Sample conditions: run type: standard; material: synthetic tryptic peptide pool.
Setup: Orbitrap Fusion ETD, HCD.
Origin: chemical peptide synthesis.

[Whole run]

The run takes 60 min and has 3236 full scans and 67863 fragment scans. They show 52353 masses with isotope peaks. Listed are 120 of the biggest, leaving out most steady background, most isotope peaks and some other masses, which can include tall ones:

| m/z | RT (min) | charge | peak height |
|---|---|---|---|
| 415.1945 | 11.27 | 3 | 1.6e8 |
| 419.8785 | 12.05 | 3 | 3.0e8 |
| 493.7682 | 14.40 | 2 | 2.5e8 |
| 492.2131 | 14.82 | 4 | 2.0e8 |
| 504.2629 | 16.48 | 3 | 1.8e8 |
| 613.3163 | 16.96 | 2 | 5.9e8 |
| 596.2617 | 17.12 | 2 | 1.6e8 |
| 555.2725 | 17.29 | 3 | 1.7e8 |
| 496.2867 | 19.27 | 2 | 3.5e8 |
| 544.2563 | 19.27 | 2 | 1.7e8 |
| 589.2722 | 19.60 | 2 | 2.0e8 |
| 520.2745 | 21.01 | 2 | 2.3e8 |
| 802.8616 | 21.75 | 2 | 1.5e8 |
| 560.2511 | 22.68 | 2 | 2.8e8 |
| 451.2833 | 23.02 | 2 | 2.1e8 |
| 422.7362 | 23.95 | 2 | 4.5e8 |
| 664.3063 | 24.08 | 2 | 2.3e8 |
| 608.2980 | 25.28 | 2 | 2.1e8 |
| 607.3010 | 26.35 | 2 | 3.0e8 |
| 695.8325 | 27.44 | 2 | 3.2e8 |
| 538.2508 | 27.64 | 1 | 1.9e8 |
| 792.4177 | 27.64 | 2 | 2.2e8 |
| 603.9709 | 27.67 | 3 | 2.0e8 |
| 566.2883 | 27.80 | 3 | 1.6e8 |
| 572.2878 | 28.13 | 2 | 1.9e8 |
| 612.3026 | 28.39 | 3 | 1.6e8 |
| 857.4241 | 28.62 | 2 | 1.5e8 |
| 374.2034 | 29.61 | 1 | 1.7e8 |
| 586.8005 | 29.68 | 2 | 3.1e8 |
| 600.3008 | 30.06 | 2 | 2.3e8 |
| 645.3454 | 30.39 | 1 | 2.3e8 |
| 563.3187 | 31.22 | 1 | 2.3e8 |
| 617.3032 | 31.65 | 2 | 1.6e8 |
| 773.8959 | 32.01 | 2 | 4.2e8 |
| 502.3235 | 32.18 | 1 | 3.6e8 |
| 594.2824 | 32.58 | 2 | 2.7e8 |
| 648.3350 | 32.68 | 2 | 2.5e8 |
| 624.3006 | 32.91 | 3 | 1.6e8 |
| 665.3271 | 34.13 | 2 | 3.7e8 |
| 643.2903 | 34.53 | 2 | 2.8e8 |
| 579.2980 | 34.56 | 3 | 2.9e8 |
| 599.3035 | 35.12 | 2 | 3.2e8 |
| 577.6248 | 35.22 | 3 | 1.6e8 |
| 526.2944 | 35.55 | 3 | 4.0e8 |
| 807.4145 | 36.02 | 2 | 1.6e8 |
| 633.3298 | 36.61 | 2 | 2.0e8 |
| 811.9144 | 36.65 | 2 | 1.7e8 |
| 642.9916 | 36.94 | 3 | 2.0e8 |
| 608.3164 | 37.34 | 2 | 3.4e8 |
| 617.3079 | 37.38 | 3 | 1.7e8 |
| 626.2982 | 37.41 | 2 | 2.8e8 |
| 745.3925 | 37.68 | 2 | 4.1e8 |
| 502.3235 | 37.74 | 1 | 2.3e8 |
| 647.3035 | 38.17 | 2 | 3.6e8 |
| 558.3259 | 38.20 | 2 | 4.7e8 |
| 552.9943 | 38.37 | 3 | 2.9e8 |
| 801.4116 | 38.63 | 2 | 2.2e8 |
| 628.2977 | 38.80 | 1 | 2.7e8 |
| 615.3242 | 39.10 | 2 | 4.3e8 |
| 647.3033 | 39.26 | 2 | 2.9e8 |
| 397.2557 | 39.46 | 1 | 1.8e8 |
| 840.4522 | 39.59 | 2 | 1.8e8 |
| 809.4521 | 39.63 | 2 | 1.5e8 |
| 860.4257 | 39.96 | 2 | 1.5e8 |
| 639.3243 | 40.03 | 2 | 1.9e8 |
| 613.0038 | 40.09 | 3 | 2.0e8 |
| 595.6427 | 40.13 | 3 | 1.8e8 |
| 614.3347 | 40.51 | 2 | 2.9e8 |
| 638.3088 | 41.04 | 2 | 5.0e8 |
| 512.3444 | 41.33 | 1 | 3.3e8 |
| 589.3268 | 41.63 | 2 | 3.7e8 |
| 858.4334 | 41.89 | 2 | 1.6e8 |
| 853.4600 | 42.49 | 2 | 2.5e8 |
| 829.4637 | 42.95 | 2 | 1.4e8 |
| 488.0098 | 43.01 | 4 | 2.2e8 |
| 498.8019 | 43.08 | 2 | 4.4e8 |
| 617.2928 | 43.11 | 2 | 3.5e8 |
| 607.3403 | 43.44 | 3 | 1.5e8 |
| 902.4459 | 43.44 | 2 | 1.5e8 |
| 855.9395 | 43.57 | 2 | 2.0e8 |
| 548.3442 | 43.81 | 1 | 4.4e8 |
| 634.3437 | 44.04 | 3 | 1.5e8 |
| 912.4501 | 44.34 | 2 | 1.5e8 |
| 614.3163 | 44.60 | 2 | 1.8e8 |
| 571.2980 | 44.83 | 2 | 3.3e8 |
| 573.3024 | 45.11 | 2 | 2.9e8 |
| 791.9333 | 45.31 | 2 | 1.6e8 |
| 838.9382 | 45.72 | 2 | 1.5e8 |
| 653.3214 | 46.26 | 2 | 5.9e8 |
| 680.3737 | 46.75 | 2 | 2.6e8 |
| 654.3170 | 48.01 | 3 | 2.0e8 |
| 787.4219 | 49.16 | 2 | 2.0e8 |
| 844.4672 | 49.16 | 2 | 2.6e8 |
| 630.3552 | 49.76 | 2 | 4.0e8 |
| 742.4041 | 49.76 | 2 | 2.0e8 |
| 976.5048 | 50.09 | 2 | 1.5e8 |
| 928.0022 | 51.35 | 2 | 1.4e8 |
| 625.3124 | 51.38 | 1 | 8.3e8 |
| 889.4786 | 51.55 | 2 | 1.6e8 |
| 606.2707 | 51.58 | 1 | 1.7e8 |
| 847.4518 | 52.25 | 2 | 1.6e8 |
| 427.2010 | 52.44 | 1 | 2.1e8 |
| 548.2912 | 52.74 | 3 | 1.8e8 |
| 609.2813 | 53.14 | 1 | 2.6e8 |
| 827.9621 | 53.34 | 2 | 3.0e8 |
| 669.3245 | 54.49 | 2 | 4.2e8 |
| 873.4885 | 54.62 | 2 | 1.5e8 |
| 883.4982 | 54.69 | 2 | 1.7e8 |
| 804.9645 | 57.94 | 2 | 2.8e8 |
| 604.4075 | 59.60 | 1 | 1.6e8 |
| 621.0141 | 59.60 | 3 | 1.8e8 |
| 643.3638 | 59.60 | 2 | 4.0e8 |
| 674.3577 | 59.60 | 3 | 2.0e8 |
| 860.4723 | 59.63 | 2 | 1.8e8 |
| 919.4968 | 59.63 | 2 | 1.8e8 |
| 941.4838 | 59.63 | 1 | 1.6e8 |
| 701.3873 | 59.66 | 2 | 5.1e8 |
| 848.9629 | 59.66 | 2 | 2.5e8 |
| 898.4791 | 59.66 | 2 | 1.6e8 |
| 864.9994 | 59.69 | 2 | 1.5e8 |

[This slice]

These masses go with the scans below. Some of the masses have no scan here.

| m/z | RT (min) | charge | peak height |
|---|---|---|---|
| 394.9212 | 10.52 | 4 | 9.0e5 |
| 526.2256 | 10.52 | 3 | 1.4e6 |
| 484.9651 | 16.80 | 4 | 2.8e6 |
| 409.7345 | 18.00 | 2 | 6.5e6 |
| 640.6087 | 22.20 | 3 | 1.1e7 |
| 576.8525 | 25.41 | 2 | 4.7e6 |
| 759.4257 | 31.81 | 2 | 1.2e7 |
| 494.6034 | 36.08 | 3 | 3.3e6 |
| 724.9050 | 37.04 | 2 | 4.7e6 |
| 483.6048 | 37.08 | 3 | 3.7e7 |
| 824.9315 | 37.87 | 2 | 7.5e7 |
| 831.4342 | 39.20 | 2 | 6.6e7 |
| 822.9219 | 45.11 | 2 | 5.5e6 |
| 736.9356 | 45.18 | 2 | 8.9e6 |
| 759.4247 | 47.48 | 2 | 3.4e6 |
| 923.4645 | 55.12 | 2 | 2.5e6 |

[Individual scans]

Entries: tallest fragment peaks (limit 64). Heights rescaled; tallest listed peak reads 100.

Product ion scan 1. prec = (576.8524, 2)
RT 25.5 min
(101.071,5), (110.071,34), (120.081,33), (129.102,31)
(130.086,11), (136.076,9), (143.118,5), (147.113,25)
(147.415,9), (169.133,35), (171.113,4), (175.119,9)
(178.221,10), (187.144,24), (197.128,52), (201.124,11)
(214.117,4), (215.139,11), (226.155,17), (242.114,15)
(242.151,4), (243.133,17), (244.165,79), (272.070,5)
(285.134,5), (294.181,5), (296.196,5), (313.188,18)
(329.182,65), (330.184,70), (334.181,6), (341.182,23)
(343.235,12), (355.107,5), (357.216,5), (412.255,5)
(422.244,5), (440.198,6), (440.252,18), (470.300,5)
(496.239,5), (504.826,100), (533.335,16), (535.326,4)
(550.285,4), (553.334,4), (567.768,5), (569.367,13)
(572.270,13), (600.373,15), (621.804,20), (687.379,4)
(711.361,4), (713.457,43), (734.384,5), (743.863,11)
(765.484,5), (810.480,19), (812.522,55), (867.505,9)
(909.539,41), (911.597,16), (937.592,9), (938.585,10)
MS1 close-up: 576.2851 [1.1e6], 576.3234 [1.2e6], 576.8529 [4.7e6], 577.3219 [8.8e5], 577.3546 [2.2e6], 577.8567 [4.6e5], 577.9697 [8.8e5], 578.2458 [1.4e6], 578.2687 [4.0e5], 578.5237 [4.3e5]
Match: not identified

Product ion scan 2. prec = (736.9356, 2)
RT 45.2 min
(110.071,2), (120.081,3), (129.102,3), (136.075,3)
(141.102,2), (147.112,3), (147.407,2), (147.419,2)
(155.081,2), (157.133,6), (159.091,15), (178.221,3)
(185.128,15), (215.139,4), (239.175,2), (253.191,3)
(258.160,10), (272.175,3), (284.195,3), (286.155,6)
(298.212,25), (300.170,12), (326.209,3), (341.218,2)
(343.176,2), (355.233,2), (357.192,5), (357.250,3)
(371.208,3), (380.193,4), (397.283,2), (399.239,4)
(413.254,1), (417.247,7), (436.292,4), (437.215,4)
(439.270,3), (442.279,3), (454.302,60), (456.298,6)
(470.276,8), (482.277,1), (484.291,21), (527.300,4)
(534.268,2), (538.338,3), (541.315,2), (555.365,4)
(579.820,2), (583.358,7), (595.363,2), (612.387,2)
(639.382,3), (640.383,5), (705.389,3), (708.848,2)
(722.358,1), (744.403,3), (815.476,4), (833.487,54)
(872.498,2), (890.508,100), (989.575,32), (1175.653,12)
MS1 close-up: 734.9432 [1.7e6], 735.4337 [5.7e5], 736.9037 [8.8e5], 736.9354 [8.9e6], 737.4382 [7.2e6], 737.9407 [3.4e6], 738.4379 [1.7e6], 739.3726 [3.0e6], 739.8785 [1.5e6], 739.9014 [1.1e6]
Match: ALIWVGPPGQPPLK - 0.99
Annotation:
- 129.10: y1-H2O
- 147.11: y1
- 155.08: int(GP)
- 157.13: a2
- 159.09: imm(W)
- 185.13: b2
- 258.16: int(WV-CO)
- 272.18: int(IW-CO)
- 286.16: int(WV)
- 298.21: b3
- 300.17: int(IW)
- 343.18: int(WVG)
- 357.25: y3
- 380.19: int(PPGQ)
- 399.24: int(IWV)
- 413.25: int(LIW)
- 417.25: y8++
- 436.29: y4-H2O
- 454.30: y4
- 456.30: a4
- 484.29: b4
- 555.37: a5
- 579.82: y11-NH3++
- 583.36: b5
- 612.39: a6
- 639.38: y6
- 640.38: b6
- 833.49: y8
- 890.51: y9
- 989.58: y10
- 1175.65: y11

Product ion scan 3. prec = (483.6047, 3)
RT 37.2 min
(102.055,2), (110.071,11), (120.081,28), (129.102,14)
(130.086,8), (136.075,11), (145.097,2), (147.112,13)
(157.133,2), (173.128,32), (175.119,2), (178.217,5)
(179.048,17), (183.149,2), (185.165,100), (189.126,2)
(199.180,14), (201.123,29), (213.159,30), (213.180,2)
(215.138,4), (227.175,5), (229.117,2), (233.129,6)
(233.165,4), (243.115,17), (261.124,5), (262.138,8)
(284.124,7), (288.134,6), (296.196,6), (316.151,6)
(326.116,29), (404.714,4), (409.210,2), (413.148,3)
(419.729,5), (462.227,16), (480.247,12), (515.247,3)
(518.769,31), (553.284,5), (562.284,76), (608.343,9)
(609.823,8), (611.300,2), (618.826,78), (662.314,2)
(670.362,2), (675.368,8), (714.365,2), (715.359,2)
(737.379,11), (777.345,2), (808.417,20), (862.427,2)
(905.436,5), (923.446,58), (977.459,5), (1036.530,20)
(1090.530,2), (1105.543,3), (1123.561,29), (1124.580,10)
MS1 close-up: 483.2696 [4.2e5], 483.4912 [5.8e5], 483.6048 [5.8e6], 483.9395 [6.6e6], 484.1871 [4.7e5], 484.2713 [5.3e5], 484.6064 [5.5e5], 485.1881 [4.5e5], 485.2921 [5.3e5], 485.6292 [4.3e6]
Match: VIISIDAEKAFDK - 0.99
Annotation:
- 102.06: imm(E)
- 120.08: imm(F)
- 129.10: y1-H2O
- 130.09: y1-NH3
- 147.11: y1
- 173.13: int(IS-CO)
- 185.17: a2
- 199.18: int(II-CO)
- 201.12: int(IS)
- 213.16: b2
- 227.18: int(II)
- 229.12: int(ID)
- 262.14: y2
- 316.15: int(SID)
- 404.71: y7++
- 409.21: y3
- 462.23: y8++
- 480.25: y4
- 518.77: y9++
- 553.28: y10-H2O++
- 562.28: y10++
- 608.34: y5
- 609.82: y11-H2O++
- 618.83: y11++
- 675.37: y12++
- 737.38: y6
- 808.42: y7
- 905.44: y8-H2O
- 923.45: y8
- 1036.53: y9
- 1105.54: y10-H2O
- 1123.56: y10
- 1124.58: y10 isotope

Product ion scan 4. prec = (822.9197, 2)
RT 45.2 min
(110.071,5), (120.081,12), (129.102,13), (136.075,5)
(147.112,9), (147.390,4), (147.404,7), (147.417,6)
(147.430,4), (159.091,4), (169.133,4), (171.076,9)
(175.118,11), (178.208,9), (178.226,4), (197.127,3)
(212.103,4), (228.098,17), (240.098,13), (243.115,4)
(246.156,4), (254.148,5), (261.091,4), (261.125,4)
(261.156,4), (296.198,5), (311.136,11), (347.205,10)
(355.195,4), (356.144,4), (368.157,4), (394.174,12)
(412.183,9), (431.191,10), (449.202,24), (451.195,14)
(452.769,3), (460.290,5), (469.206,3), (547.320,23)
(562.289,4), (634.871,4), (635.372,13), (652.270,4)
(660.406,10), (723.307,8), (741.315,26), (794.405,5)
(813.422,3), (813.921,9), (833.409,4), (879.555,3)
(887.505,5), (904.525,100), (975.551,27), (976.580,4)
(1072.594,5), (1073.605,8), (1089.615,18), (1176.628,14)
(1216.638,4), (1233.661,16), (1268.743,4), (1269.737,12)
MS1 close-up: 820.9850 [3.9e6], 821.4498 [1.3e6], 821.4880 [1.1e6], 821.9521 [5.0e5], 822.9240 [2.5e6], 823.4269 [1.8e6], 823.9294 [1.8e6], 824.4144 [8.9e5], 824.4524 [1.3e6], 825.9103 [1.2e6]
Match: [-17.0265]-QQATGSNAPFLSLTAR - 0.99
Annotation:
- 120.08: imm(F)
- 175.12: y1
- 212.10: a2
- 240.10: b2
- 246.16: y2
- 261.16: int(FL)
- 311.14: b3
- 347.21: y3
- 394.17: b4-H2O
- 412.18: b4
- 451.20: b5-H2O
- 452.77: y8++
- 460.29: y4
- 469.21: b5
- 547.32: y5
- 652.27: b7-H2O
- 660.41: y6
- 723.31: b8-H2O
- 741.32: b8
- 813.92: precursor-H2O++
- 887.51: y8-NH3
- 904.53: y8
- 975.55: y9
- 1089.62: y10
- 1176.63: y11
- 1216.64: y12-NH3
- 1233.66: y12

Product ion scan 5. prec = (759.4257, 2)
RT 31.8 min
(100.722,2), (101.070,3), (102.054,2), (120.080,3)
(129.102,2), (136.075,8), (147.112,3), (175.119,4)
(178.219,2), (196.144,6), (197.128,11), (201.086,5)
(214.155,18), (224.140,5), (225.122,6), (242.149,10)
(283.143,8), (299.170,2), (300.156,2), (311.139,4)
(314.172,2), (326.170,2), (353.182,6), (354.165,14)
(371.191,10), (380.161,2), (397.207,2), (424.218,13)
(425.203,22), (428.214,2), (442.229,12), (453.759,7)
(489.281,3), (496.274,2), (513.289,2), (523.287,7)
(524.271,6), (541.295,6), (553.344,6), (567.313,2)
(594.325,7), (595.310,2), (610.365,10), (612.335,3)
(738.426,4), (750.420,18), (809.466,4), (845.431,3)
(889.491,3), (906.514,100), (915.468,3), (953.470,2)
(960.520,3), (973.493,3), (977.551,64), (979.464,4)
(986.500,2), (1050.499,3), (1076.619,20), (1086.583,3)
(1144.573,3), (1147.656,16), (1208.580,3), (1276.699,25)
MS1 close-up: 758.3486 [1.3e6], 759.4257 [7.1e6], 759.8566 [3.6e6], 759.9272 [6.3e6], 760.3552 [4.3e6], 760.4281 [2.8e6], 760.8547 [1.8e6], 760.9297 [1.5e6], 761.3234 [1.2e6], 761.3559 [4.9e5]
Match: QIEAVAPAQGPPALR - 0.99
Annotation:
- 101.07: a1
- 102.05: imm(E)
- 175.12: y1
- 201.09: int(EA)
- 214.16: a2
- 224.14: b2-H2O
- 225.12: b2-NH3
- 242.15: b2
- 283.14: int(QGP)
- 300.16: int(EAV)
- 314.17: int(IEA)
- 353.18: b3-H2O
- 354.17: b3-NH3
- 371.19: b3
- 424.22: b4-H2O
- 425.20: b4-NH3
- 442.23: b4
- 453.76: y9++
- 489.28: y10++
- 523.29: b5-H2O
- 524.27: b5-NH3
- 541.30: b5
- 553.34: y5
- 594.33: b6-H2O
- 595.31: b6-NH3
- 610.37: y6
- 612.34: b6
- 738.43: y7
- 750.42: precursor-H2O++
- 809.47: y8
- 889.49: y9-NH3
- 906.51: y9
- 960.52: y10-NH3
- 977.55: y10
- 1076.62: y11
- 1147.66: y12
- 1276.70: y13

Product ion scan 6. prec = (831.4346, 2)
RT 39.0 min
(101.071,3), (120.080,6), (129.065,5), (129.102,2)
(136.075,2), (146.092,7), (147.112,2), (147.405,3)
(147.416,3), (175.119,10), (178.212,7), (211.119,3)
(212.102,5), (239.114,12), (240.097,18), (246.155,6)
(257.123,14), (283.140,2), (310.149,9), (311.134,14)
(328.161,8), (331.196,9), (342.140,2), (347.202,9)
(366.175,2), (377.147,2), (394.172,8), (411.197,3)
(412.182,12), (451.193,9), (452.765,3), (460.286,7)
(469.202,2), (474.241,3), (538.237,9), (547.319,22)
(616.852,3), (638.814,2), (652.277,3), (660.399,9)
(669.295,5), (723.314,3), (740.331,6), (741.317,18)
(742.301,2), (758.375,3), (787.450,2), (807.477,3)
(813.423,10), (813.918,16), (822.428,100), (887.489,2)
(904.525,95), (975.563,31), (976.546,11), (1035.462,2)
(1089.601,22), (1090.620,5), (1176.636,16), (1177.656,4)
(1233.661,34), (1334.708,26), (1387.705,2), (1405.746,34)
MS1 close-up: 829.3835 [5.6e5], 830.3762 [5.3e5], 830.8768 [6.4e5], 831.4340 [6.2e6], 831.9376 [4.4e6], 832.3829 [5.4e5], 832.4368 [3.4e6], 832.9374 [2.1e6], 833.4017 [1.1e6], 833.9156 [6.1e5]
Compared with scan 4, this peptide measures about 17.03 Da heavier. Shared peaks include scan 4's y5, y6, y8, y8++, y9, y10, y11 and y12. Shifted by that mass: scan 4's b2 to 257.12, b3 to 328.16.
Match: QQATGSNAPFLSLTAR - 0.99
Annotation:
- 101.07: a1
- 120.08: imm(F)
- 175.12: y1
- 239.11: b2-H2O
- 240.10: b2-NH3
- 246.16: y2
- 257.12: b2
- 283.14: int(NAP)
- 310.15: b3-H2O
- 311.13: b3-NH3
- 328.16: b3
- 347.20: y3
- 411.20: b4-H2O
- 412.18: b4-NH3
- 452.77: y8++
- 460.29: y4
- 469.20: b5-NH3
- 547.32: y5
- 660.40: y6
- 669.30: b7-H2O
- 740.33: b8-H2O
- 741.32: b8-NH3
- 807.48: y7
- 822.43: precursor-H2O++
- 887.49: y8-NH3
- 904.53: y8
- 975.56: y9
- 1089.60: y10
- 1090.62: y10 isotope
- 1176.64: y11
- 1177.66: y11 isotope
- 1233.66: y12
- 1334.71: y13
- 1405.75: y14

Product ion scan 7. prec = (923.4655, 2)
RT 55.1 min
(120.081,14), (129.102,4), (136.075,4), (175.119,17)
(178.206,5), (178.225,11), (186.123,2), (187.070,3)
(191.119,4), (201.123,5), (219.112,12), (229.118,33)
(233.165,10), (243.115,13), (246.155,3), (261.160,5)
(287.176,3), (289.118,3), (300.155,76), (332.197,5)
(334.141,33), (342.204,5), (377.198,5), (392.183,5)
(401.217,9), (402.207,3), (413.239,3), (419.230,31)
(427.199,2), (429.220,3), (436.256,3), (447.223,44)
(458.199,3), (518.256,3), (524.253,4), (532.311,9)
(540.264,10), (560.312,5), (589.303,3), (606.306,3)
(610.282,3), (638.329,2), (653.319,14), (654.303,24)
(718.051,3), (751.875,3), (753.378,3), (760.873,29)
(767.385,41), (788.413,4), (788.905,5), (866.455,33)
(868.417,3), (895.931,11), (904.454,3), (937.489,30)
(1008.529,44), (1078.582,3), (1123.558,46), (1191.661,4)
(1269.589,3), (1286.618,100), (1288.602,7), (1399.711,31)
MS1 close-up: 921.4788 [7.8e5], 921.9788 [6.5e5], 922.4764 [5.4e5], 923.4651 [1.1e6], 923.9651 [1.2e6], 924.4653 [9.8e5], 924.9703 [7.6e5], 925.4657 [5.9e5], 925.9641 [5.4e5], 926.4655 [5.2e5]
Match: LDAFIYDAAVLNYMAR - 0.99
Annotation:
- 120.08: imm(F)
- 136.08: imm(Y)
- 175.12: y1
- 187.07: int(DA)
- 191.12: int(AF-CO)
- 201.12: a2
- 219.11: int(AF)
- 229.12: b2
- 233.17: int(FI-CO)
- 246.16: y2
- 261.16: int(FI)
- 300.16: b3
- 332.20: int(AFI)
- 334.14: int(DAF)
- 377.20: y3
- 392.18: int(IYD)
- 419.23: a4
- 429.22: b4-H2O
- 447.22: b4
- 532.31: a5
- 540.26: y4
- 560.31: b5
- 654.30: y5
- 767.39: y6
- 866.46: y7
- 937.49: y8
- 1008.53: y9
- 1123.56: y10
- 1269.59: y11-NH3
- 1286.62: y11
- 1399.71: y12

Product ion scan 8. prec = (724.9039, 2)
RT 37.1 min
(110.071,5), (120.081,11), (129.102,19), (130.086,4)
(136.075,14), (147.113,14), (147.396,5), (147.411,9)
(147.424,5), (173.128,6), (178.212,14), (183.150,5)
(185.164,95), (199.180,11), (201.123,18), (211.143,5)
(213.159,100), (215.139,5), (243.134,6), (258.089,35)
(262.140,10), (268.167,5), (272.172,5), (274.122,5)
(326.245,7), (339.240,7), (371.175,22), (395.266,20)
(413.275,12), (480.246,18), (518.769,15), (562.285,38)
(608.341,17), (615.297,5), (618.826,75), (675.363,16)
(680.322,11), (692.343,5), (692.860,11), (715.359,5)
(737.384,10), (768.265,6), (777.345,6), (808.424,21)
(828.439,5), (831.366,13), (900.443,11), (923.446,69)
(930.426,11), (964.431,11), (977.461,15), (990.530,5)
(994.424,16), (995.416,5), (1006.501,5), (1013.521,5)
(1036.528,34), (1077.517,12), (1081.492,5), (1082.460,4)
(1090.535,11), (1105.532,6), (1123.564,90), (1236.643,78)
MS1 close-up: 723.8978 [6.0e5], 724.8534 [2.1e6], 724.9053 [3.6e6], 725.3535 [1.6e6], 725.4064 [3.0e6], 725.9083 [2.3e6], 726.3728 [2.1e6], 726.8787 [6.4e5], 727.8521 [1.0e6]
The same neutral mass as scan 3, at another charge and at about the same time. Recurring here: that scan's y7, y8, y9, y9++, y10, y10++, y11++ and y12++.
Match: VIISIDAEKAFDK - 0.99
Annotation:
- 120.08: imm(F)
- 129.10: y1-H2O
- 130.09: y1-NH3
- 147.11: y1
- 173.13: int(IS-CO)
- 185.16: a2
- 201.12: int(IS)
- 213.16: b2
- 262.14: y2
- 326.25: b3
- 395.27: b4-H2O
- 413.28: b4
- 480.25: y4
- 518.77: y9++
- 562.29: y10++
- 608.34: y5
- 618.83: y11++
- 675.36: y12++
- 737.38: y6
- 808.42: y7
- 923.45: y8
- 1036.53: y9
- 1123.56: y10
- 1236.64: y11

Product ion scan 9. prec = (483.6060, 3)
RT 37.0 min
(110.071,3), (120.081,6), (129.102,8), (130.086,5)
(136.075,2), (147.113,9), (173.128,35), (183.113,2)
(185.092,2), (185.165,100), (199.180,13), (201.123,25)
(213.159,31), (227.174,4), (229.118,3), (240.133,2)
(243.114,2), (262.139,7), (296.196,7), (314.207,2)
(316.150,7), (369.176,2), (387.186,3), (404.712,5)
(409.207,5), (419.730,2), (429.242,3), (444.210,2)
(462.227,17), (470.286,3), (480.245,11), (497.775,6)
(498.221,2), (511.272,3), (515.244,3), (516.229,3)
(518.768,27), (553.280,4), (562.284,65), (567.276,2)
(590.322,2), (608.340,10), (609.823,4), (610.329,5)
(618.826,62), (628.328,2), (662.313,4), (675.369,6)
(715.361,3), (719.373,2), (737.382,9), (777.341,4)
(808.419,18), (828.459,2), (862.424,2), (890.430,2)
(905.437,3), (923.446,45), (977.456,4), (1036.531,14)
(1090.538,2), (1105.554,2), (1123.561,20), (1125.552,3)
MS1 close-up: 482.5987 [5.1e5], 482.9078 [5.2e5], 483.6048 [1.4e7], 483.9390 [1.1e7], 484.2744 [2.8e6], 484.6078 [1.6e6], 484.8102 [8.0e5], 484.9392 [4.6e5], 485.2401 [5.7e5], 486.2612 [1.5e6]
Same neutral mass as scan 8, at another charge and at about the same time. The peaks in common include that scan's y7, y8, y9, y9++, y10, y10++, y11++ and y12++.
Match: VIISIDAEKAFDK - 0.99
Annotation:
- 120.08: imm(F)
- 129.10: y1-H2O
- 130.09: y1-NH3
- 147.11: y1
- 173.13: int(IS-CO)
- 183.11: int(IS-H2O)
- 185.17: a2
- 199.18: int(II-CO)
- 201.12: int(IS)
- 213.16: b2
- 227.17: int(II)
- 229.12: int(ID)
- 262.14: y2
- 296.20: int(IIS-H2O)
- 314.21: int(IIS)
- 316.15: int(SID)
- 387.19: int(SIDA)
- 404.71: y7++
- 409.21: y3
- 444.21: int(DAEK)
- 462.23: y8++
- 480.25: y4
- 518.77: y9++
- 553.28: y10-H2O++
- 562.28: y10++
- 608.34: y5
- 609.82: y11-H2O++
- 610.33: y11-H2O++ isotope
- 618.83: y11++
- 675.37: y12++
- 719.37: y6-H2O
- 737.38: y6
- 808.42: y7
- 905.44: y8-H2O
- 923.45: y8
- 1036.53: y9
- 1105.55: y10-H2O
- 1123.56: y10

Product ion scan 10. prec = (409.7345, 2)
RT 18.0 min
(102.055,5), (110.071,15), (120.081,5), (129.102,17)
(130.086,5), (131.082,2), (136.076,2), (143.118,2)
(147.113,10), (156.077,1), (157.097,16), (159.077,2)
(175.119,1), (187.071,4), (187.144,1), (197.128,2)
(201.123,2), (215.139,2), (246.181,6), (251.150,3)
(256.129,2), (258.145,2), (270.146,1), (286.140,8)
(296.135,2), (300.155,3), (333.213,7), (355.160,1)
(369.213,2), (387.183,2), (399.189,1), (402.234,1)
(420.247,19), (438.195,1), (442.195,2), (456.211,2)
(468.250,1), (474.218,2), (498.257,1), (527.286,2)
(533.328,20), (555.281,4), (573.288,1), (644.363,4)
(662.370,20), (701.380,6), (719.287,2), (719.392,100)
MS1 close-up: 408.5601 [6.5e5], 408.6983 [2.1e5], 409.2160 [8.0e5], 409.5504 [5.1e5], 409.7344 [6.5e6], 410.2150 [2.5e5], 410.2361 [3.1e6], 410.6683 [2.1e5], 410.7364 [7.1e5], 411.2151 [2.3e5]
Match: VGEISSVK - 0.99
Annotation:
- 102.06: imm(E)
- 129.10: a2
- 130.09: y1-NH3
- 147.11: y1
- 157.10: b2
- 159.08: int(GE-CO)
- 187.07: int(GE)
- 201.12: int(IS)
- 246.18: y2
- 258.15: a3
- 286.14: b3
- 300.16: int(GEI)
- 333.21: y3
- 387.18: int(GEIS)
- 402.23: y4-H2O
- 420.25: y4
- 533.33: y5
- 555.28: b6-H2O
- 573.29: b6
- 644.36: y6-H2O
- 662.37: y6
- 701.38: y7-H2O
- 719.39: y7

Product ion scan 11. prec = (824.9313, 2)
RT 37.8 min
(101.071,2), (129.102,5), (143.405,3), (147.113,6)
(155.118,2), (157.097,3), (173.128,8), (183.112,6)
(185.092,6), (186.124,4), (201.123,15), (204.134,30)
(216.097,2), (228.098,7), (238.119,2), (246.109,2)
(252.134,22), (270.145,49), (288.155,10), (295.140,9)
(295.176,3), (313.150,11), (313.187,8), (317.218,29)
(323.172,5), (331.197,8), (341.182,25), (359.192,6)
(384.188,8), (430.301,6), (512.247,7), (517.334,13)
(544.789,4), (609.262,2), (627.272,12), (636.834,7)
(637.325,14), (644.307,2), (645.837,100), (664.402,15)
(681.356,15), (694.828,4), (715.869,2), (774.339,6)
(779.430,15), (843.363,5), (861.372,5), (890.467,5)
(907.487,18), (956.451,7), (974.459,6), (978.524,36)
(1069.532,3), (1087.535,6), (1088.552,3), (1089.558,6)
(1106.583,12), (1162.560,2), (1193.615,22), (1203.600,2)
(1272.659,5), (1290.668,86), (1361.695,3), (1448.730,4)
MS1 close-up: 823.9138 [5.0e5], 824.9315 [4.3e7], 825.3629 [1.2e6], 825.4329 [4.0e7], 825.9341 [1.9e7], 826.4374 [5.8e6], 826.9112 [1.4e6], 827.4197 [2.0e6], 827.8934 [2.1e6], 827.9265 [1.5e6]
Match: LSSAPSQAQDFSILGK - 0.99
Annotation:
- 101.07: imm(Q)
- 129.10: y1-H2O
- 147.11: y1
- 157.10: int(PS-CO)
- 173.13: a2
- 183.11: b2-H2O
- 185.09: int(PS)
- 186.12: y2-H2O
- 201.12: b2
- 204.13: y2
- 216.10: int(SQ)
- 228.10: int(SSA-H2O)
- 246.11: int(SSA)
- 270.15: b3-H2O
- 288.16: b3
- 295.14: int(PSQ-H2O)
- 313.15: int(PSQ)
- 317.22: y3
- 331.20: a4
- 341.18: b4-H2O
- 359.19: b4
- 384.19: int(APSQ)
- 430.30: y4
- 512.25: int(PSQAQ)
- 517.33: y5
- 544.79: y10-H2O++
- 627.27: int(PSQAQD)
- 636.83: y12-H2O++
- 637.33: y12-NH3++
- 645.84: y12++
- 664.40: y6
- 681.36: y13++
- 715.87: y14-H2O++
- 779.43: y7
- 890.47: y8-NH3
- 907.49: y8
- 978.52: y9
- 1089.56: y10-NH3
- 1106.58: y10
- 1193.62: y11
- 1272.66: y12-H2O
- 1290.67: y12
- 1361.70: y13
- 1448.73: y14

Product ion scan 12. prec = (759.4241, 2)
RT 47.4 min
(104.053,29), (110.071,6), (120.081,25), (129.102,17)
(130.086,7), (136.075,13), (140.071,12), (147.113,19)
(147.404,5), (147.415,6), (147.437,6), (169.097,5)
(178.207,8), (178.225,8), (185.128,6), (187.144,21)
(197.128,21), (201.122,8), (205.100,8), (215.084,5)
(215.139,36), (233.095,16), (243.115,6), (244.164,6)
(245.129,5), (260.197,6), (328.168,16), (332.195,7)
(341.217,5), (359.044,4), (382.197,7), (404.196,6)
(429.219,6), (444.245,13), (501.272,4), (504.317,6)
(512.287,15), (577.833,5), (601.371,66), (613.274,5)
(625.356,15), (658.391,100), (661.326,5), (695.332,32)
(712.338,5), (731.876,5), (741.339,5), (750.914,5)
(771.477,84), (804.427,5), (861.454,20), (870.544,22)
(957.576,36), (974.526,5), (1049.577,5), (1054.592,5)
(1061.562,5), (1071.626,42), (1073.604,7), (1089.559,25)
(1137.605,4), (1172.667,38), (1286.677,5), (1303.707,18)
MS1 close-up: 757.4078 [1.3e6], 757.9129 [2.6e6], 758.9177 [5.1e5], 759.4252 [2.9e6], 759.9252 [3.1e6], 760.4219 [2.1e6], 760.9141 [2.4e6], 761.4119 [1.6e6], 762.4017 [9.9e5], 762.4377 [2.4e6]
Match: LTMTNSVLGPPFLK - 0.99
Annotation:
- 104.05: imm(M)
- 120.08: imm(F)
- 129.10: y1-H2O
- 130.09: y1-NH3
- 147.11: y1
- 187.14: a2
- 197.13: b2-H2O
- 205.10: int(TM-CO)
- 215.08: int(TM-H2O)
- 215.14: b2
- 233.10: int(TM)
- 245.13: int(PF)
- 260.20: y2
- 328.17: b3-H2O
- 429.22: b4-H2O
- 504.32: y4
- 577.83: y11-H2O++
- 601.37: y5
- 658.39: y6
- 750.91: precursor-NH3++
- 771.48: y7
- 870.54: y8
- 957.58: y9
- 1054.59: y10-NH3
- 1071.63: y10
- 1172.67: y11
- 1286.68: y12-NH3
- 1303.71: y12

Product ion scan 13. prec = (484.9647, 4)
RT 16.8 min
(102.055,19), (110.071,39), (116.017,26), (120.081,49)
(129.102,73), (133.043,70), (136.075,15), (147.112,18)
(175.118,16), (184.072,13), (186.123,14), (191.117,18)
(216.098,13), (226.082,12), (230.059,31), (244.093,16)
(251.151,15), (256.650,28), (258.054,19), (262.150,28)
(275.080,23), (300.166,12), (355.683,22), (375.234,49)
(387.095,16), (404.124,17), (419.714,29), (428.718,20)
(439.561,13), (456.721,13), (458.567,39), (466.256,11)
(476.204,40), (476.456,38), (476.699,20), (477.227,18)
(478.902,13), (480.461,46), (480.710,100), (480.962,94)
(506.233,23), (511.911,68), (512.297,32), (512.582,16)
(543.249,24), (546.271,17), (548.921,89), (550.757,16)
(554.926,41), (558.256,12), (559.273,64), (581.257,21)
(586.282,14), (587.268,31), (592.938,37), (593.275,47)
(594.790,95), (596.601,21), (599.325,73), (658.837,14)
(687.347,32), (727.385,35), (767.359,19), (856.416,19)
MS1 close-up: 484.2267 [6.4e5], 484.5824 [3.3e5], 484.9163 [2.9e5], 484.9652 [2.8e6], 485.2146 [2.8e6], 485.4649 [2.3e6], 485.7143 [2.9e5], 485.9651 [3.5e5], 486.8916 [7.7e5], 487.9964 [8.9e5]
Match: C[+57.0215]NEC[+57.0215]GKAFNEQSHLSR - 0.99
Annotation:
- 102.06: imm(E)
- 110.07: imm(H)
- 120.08: imm(F)
- 133.04: a1
- 175.12: y1
- 186.12: int(GK)
- 216.10: int(QS)
- 226.08: int(NE-H2O)
- 244.09: int(NE)
- 251.15: int(HL)
- 256.65: y4++
- 258.05: b2-NH3
- 262.15: y2
- 275.08: b2
- 300.17: y5++
- 355.68: y6-NH3++
- 375.23: y3
- 387.10: b3-NH3
- 404.12: b3
- 419.71: y7-H2O++
- 428.72: y7++
- 439.56: y11+++
- 458.57: y12+++
- 477.23: y8-NH3++
- 480.46: precursor-H2O++++
- 480.71: precursor-NH3++++
- 480.96: precursor-NH3++++ isotope
- 511.91: y13+++
- 512.30: y4
- 550.76: y9-NH3++
- 554.93: y14+++
- 559.27: y9++
- 586.28: y10-NH3++
- 592.94: y15+++
- 593.28: y15+++ isotope
- 594.79: y10++
- 599.33: y5
- 658.84: y11++
- 687.35: y12++
- 727.39: y6
- 767.36: y13++

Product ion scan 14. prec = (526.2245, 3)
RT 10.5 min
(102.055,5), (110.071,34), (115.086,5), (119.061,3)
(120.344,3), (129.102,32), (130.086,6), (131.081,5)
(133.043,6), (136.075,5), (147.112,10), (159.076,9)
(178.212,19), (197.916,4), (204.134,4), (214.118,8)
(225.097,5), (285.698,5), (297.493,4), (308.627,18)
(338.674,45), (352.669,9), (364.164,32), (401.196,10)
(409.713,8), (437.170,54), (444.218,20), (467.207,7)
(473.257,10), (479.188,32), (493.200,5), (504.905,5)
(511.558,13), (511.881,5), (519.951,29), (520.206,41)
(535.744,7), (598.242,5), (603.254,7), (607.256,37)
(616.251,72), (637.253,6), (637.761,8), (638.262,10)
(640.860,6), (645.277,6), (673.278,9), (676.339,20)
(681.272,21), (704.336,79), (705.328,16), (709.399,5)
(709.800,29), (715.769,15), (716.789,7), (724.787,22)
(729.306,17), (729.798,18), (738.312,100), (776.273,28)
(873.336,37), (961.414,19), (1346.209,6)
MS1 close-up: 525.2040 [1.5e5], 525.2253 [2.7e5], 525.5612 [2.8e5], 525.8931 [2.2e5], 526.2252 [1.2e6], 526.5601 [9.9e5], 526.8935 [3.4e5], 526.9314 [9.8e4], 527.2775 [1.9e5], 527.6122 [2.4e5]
Match: TGERPYPC[+57.0215]HDC[+57.0215]GK - 0.99
Annotation:
- 102.06: imm(E)
- 110.07: imm(H)
- 129.10: y1-H2O
- 130.09: y1-NH3
- 131.08: a2
- 133.04: imm(C(cam))
- 136.08: imm(Y)
- 147.11: y1
- 159.08: b2
- 204.13: y2
- 308.63: y5++
- 352.67: b6++
- 364.16: y3
- 401.20: b7++
- 437.17: y7++
- 444.22: b4
- 479.19: y4
- 598.24: y5-H2O
- 607.26: b10++
- 616.25: y5
- 645.28: y10++
- 676.34: a6
- 704.34: b6
- 705.33: b6 isotope
- 709.80: y11++
- 715.77: b12++
- 729.31: y12-H2O++
- 729.80: y12-NH3++
- 738.31: y12++
- 776.27: y6
- 873.34: y7
- 961.41: b8

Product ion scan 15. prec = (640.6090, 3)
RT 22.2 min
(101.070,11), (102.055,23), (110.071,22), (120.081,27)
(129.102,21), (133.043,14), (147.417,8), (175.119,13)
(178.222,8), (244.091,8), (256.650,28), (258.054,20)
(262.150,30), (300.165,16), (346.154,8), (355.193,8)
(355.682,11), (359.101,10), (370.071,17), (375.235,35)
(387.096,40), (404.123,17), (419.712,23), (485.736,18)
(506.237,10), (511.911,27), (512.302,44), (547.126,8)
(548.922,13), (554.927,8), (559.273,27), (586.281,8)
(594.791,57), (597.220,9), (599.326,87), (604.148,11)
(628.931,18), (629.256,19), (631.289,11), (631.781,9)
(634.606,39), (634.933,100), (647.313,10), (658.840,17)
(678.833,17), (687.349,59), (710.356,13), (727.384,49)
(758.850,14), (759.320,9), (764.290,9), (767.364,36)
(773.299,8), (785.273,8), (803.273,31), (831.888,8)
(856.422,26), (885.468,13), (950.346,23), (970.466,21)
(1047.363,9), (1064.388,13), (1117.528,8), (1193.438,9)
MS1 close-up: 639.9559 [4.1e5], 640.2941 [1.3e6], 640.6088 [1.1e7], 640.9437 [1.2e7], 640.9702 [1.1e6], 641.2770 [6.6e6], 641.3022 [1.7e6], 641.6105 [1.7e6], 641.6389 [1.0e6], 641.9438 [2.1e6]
Relative to scan 13, this peptide measures about 17.02 Da lighter. Recurring here: that scan's y6, y9++, y10++, y11++, y12++, y13++, y13+++ and y14+++. Moved by the same mass: scan 13's b2 to 258.05, b3 to 387.10.
Match: C[+57.0215]N[-17.0265]EC[+57.0215]GKAFNEQSHLSR - 0.90
Annotation:
- 101.07: imm(Q)
- 102.06: imm(E)
- 110.07: imm(H)
- 120.08: imm(F)
- 133.04: a1
- 175.12: y1
- 244.09: int(NE)
- 256.65: y4++
- 258.05: b2
- 262.15: y2
- 300.17: y5++
- 346.15: int(C[+57.0215]GK)
- 355.19: y6-H2O++
- 355.68: y6-NH3++
- 359.10: a3
- 370.07: b3-NH3
- 375.24: y3
- 387.10: b3
- 419.71: y7-H2O++
- 485.74: y8++
- 511.91: y13+++
- 547.13: b4
- 554.93: y14+++
- 559.27: y9++
- 586.28: y10-NH3++
- 594.79: y10++
- 597.22: b10++
- 599.33: y5
- 604.15: b5
- 634.61: precursor-H2O+++
- 634.93: precursor-NH3+++
- 658.84: y11++
- 678.83: y12-NH3++
- 687.35: y12++
- 710.36: y6-NH3
- 727.38: y6
- 758.85: y13-NH3++
- 764.29: b13-H2O++
- 767.36: y13++
- 773.30: b13++
- 785.27: b7-H2O
- 803.27: b7
- 831.89: y14++
- 856.42: y7
- 950.35: b8
- 970.47: y8
- 1047.36: b9-NH3
- 1064.39: b9
- 1117.53: y9
- 1193.44: b10

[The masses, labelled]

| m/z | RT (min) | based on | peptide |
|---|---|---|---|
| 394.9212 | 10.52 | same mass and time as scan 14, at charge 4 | TGERPYPC[+57.0215]HDC[+57.0215]GK |
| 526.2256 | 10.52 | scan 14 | TGERPYPC[+57.0215]HDC[+57.0215]GK |
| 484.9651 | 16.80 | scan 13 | C[+57.0215]NEC[+57.0215]GKAFNEQSHLSR |
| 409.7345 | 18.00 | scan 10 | VGEISSVK |
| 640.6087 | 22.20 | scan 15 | C[+57.0215]N[-17.0265]EC[+57.0215]GKAFNEQSHLSR |
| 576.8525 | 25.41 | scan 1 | unassigned |
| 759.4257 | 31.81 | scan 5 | QIEAVAPAQGPPALR |
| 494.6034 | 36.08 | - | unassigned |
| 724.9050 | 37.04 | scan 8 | VIISIDAEKAFDK |
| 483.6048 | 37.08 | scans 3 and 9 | VIISIDAEKAFDK |
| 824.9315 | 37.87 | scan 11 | LSSAPSQAQDFSILGK |
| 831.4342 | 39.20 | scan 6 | QQATGSNAPFLSLTAR |
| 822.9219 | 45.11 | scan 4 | [-17.0265]-QQATGSNAPFLSLTAR |
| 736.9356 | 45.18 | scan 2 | ALIWVGPPGQPPLK |
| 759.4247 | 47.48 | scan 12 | LTMTNSVLGPPFLK |
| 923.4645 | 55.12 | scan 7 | LDAFIYDAAVLNYMAR |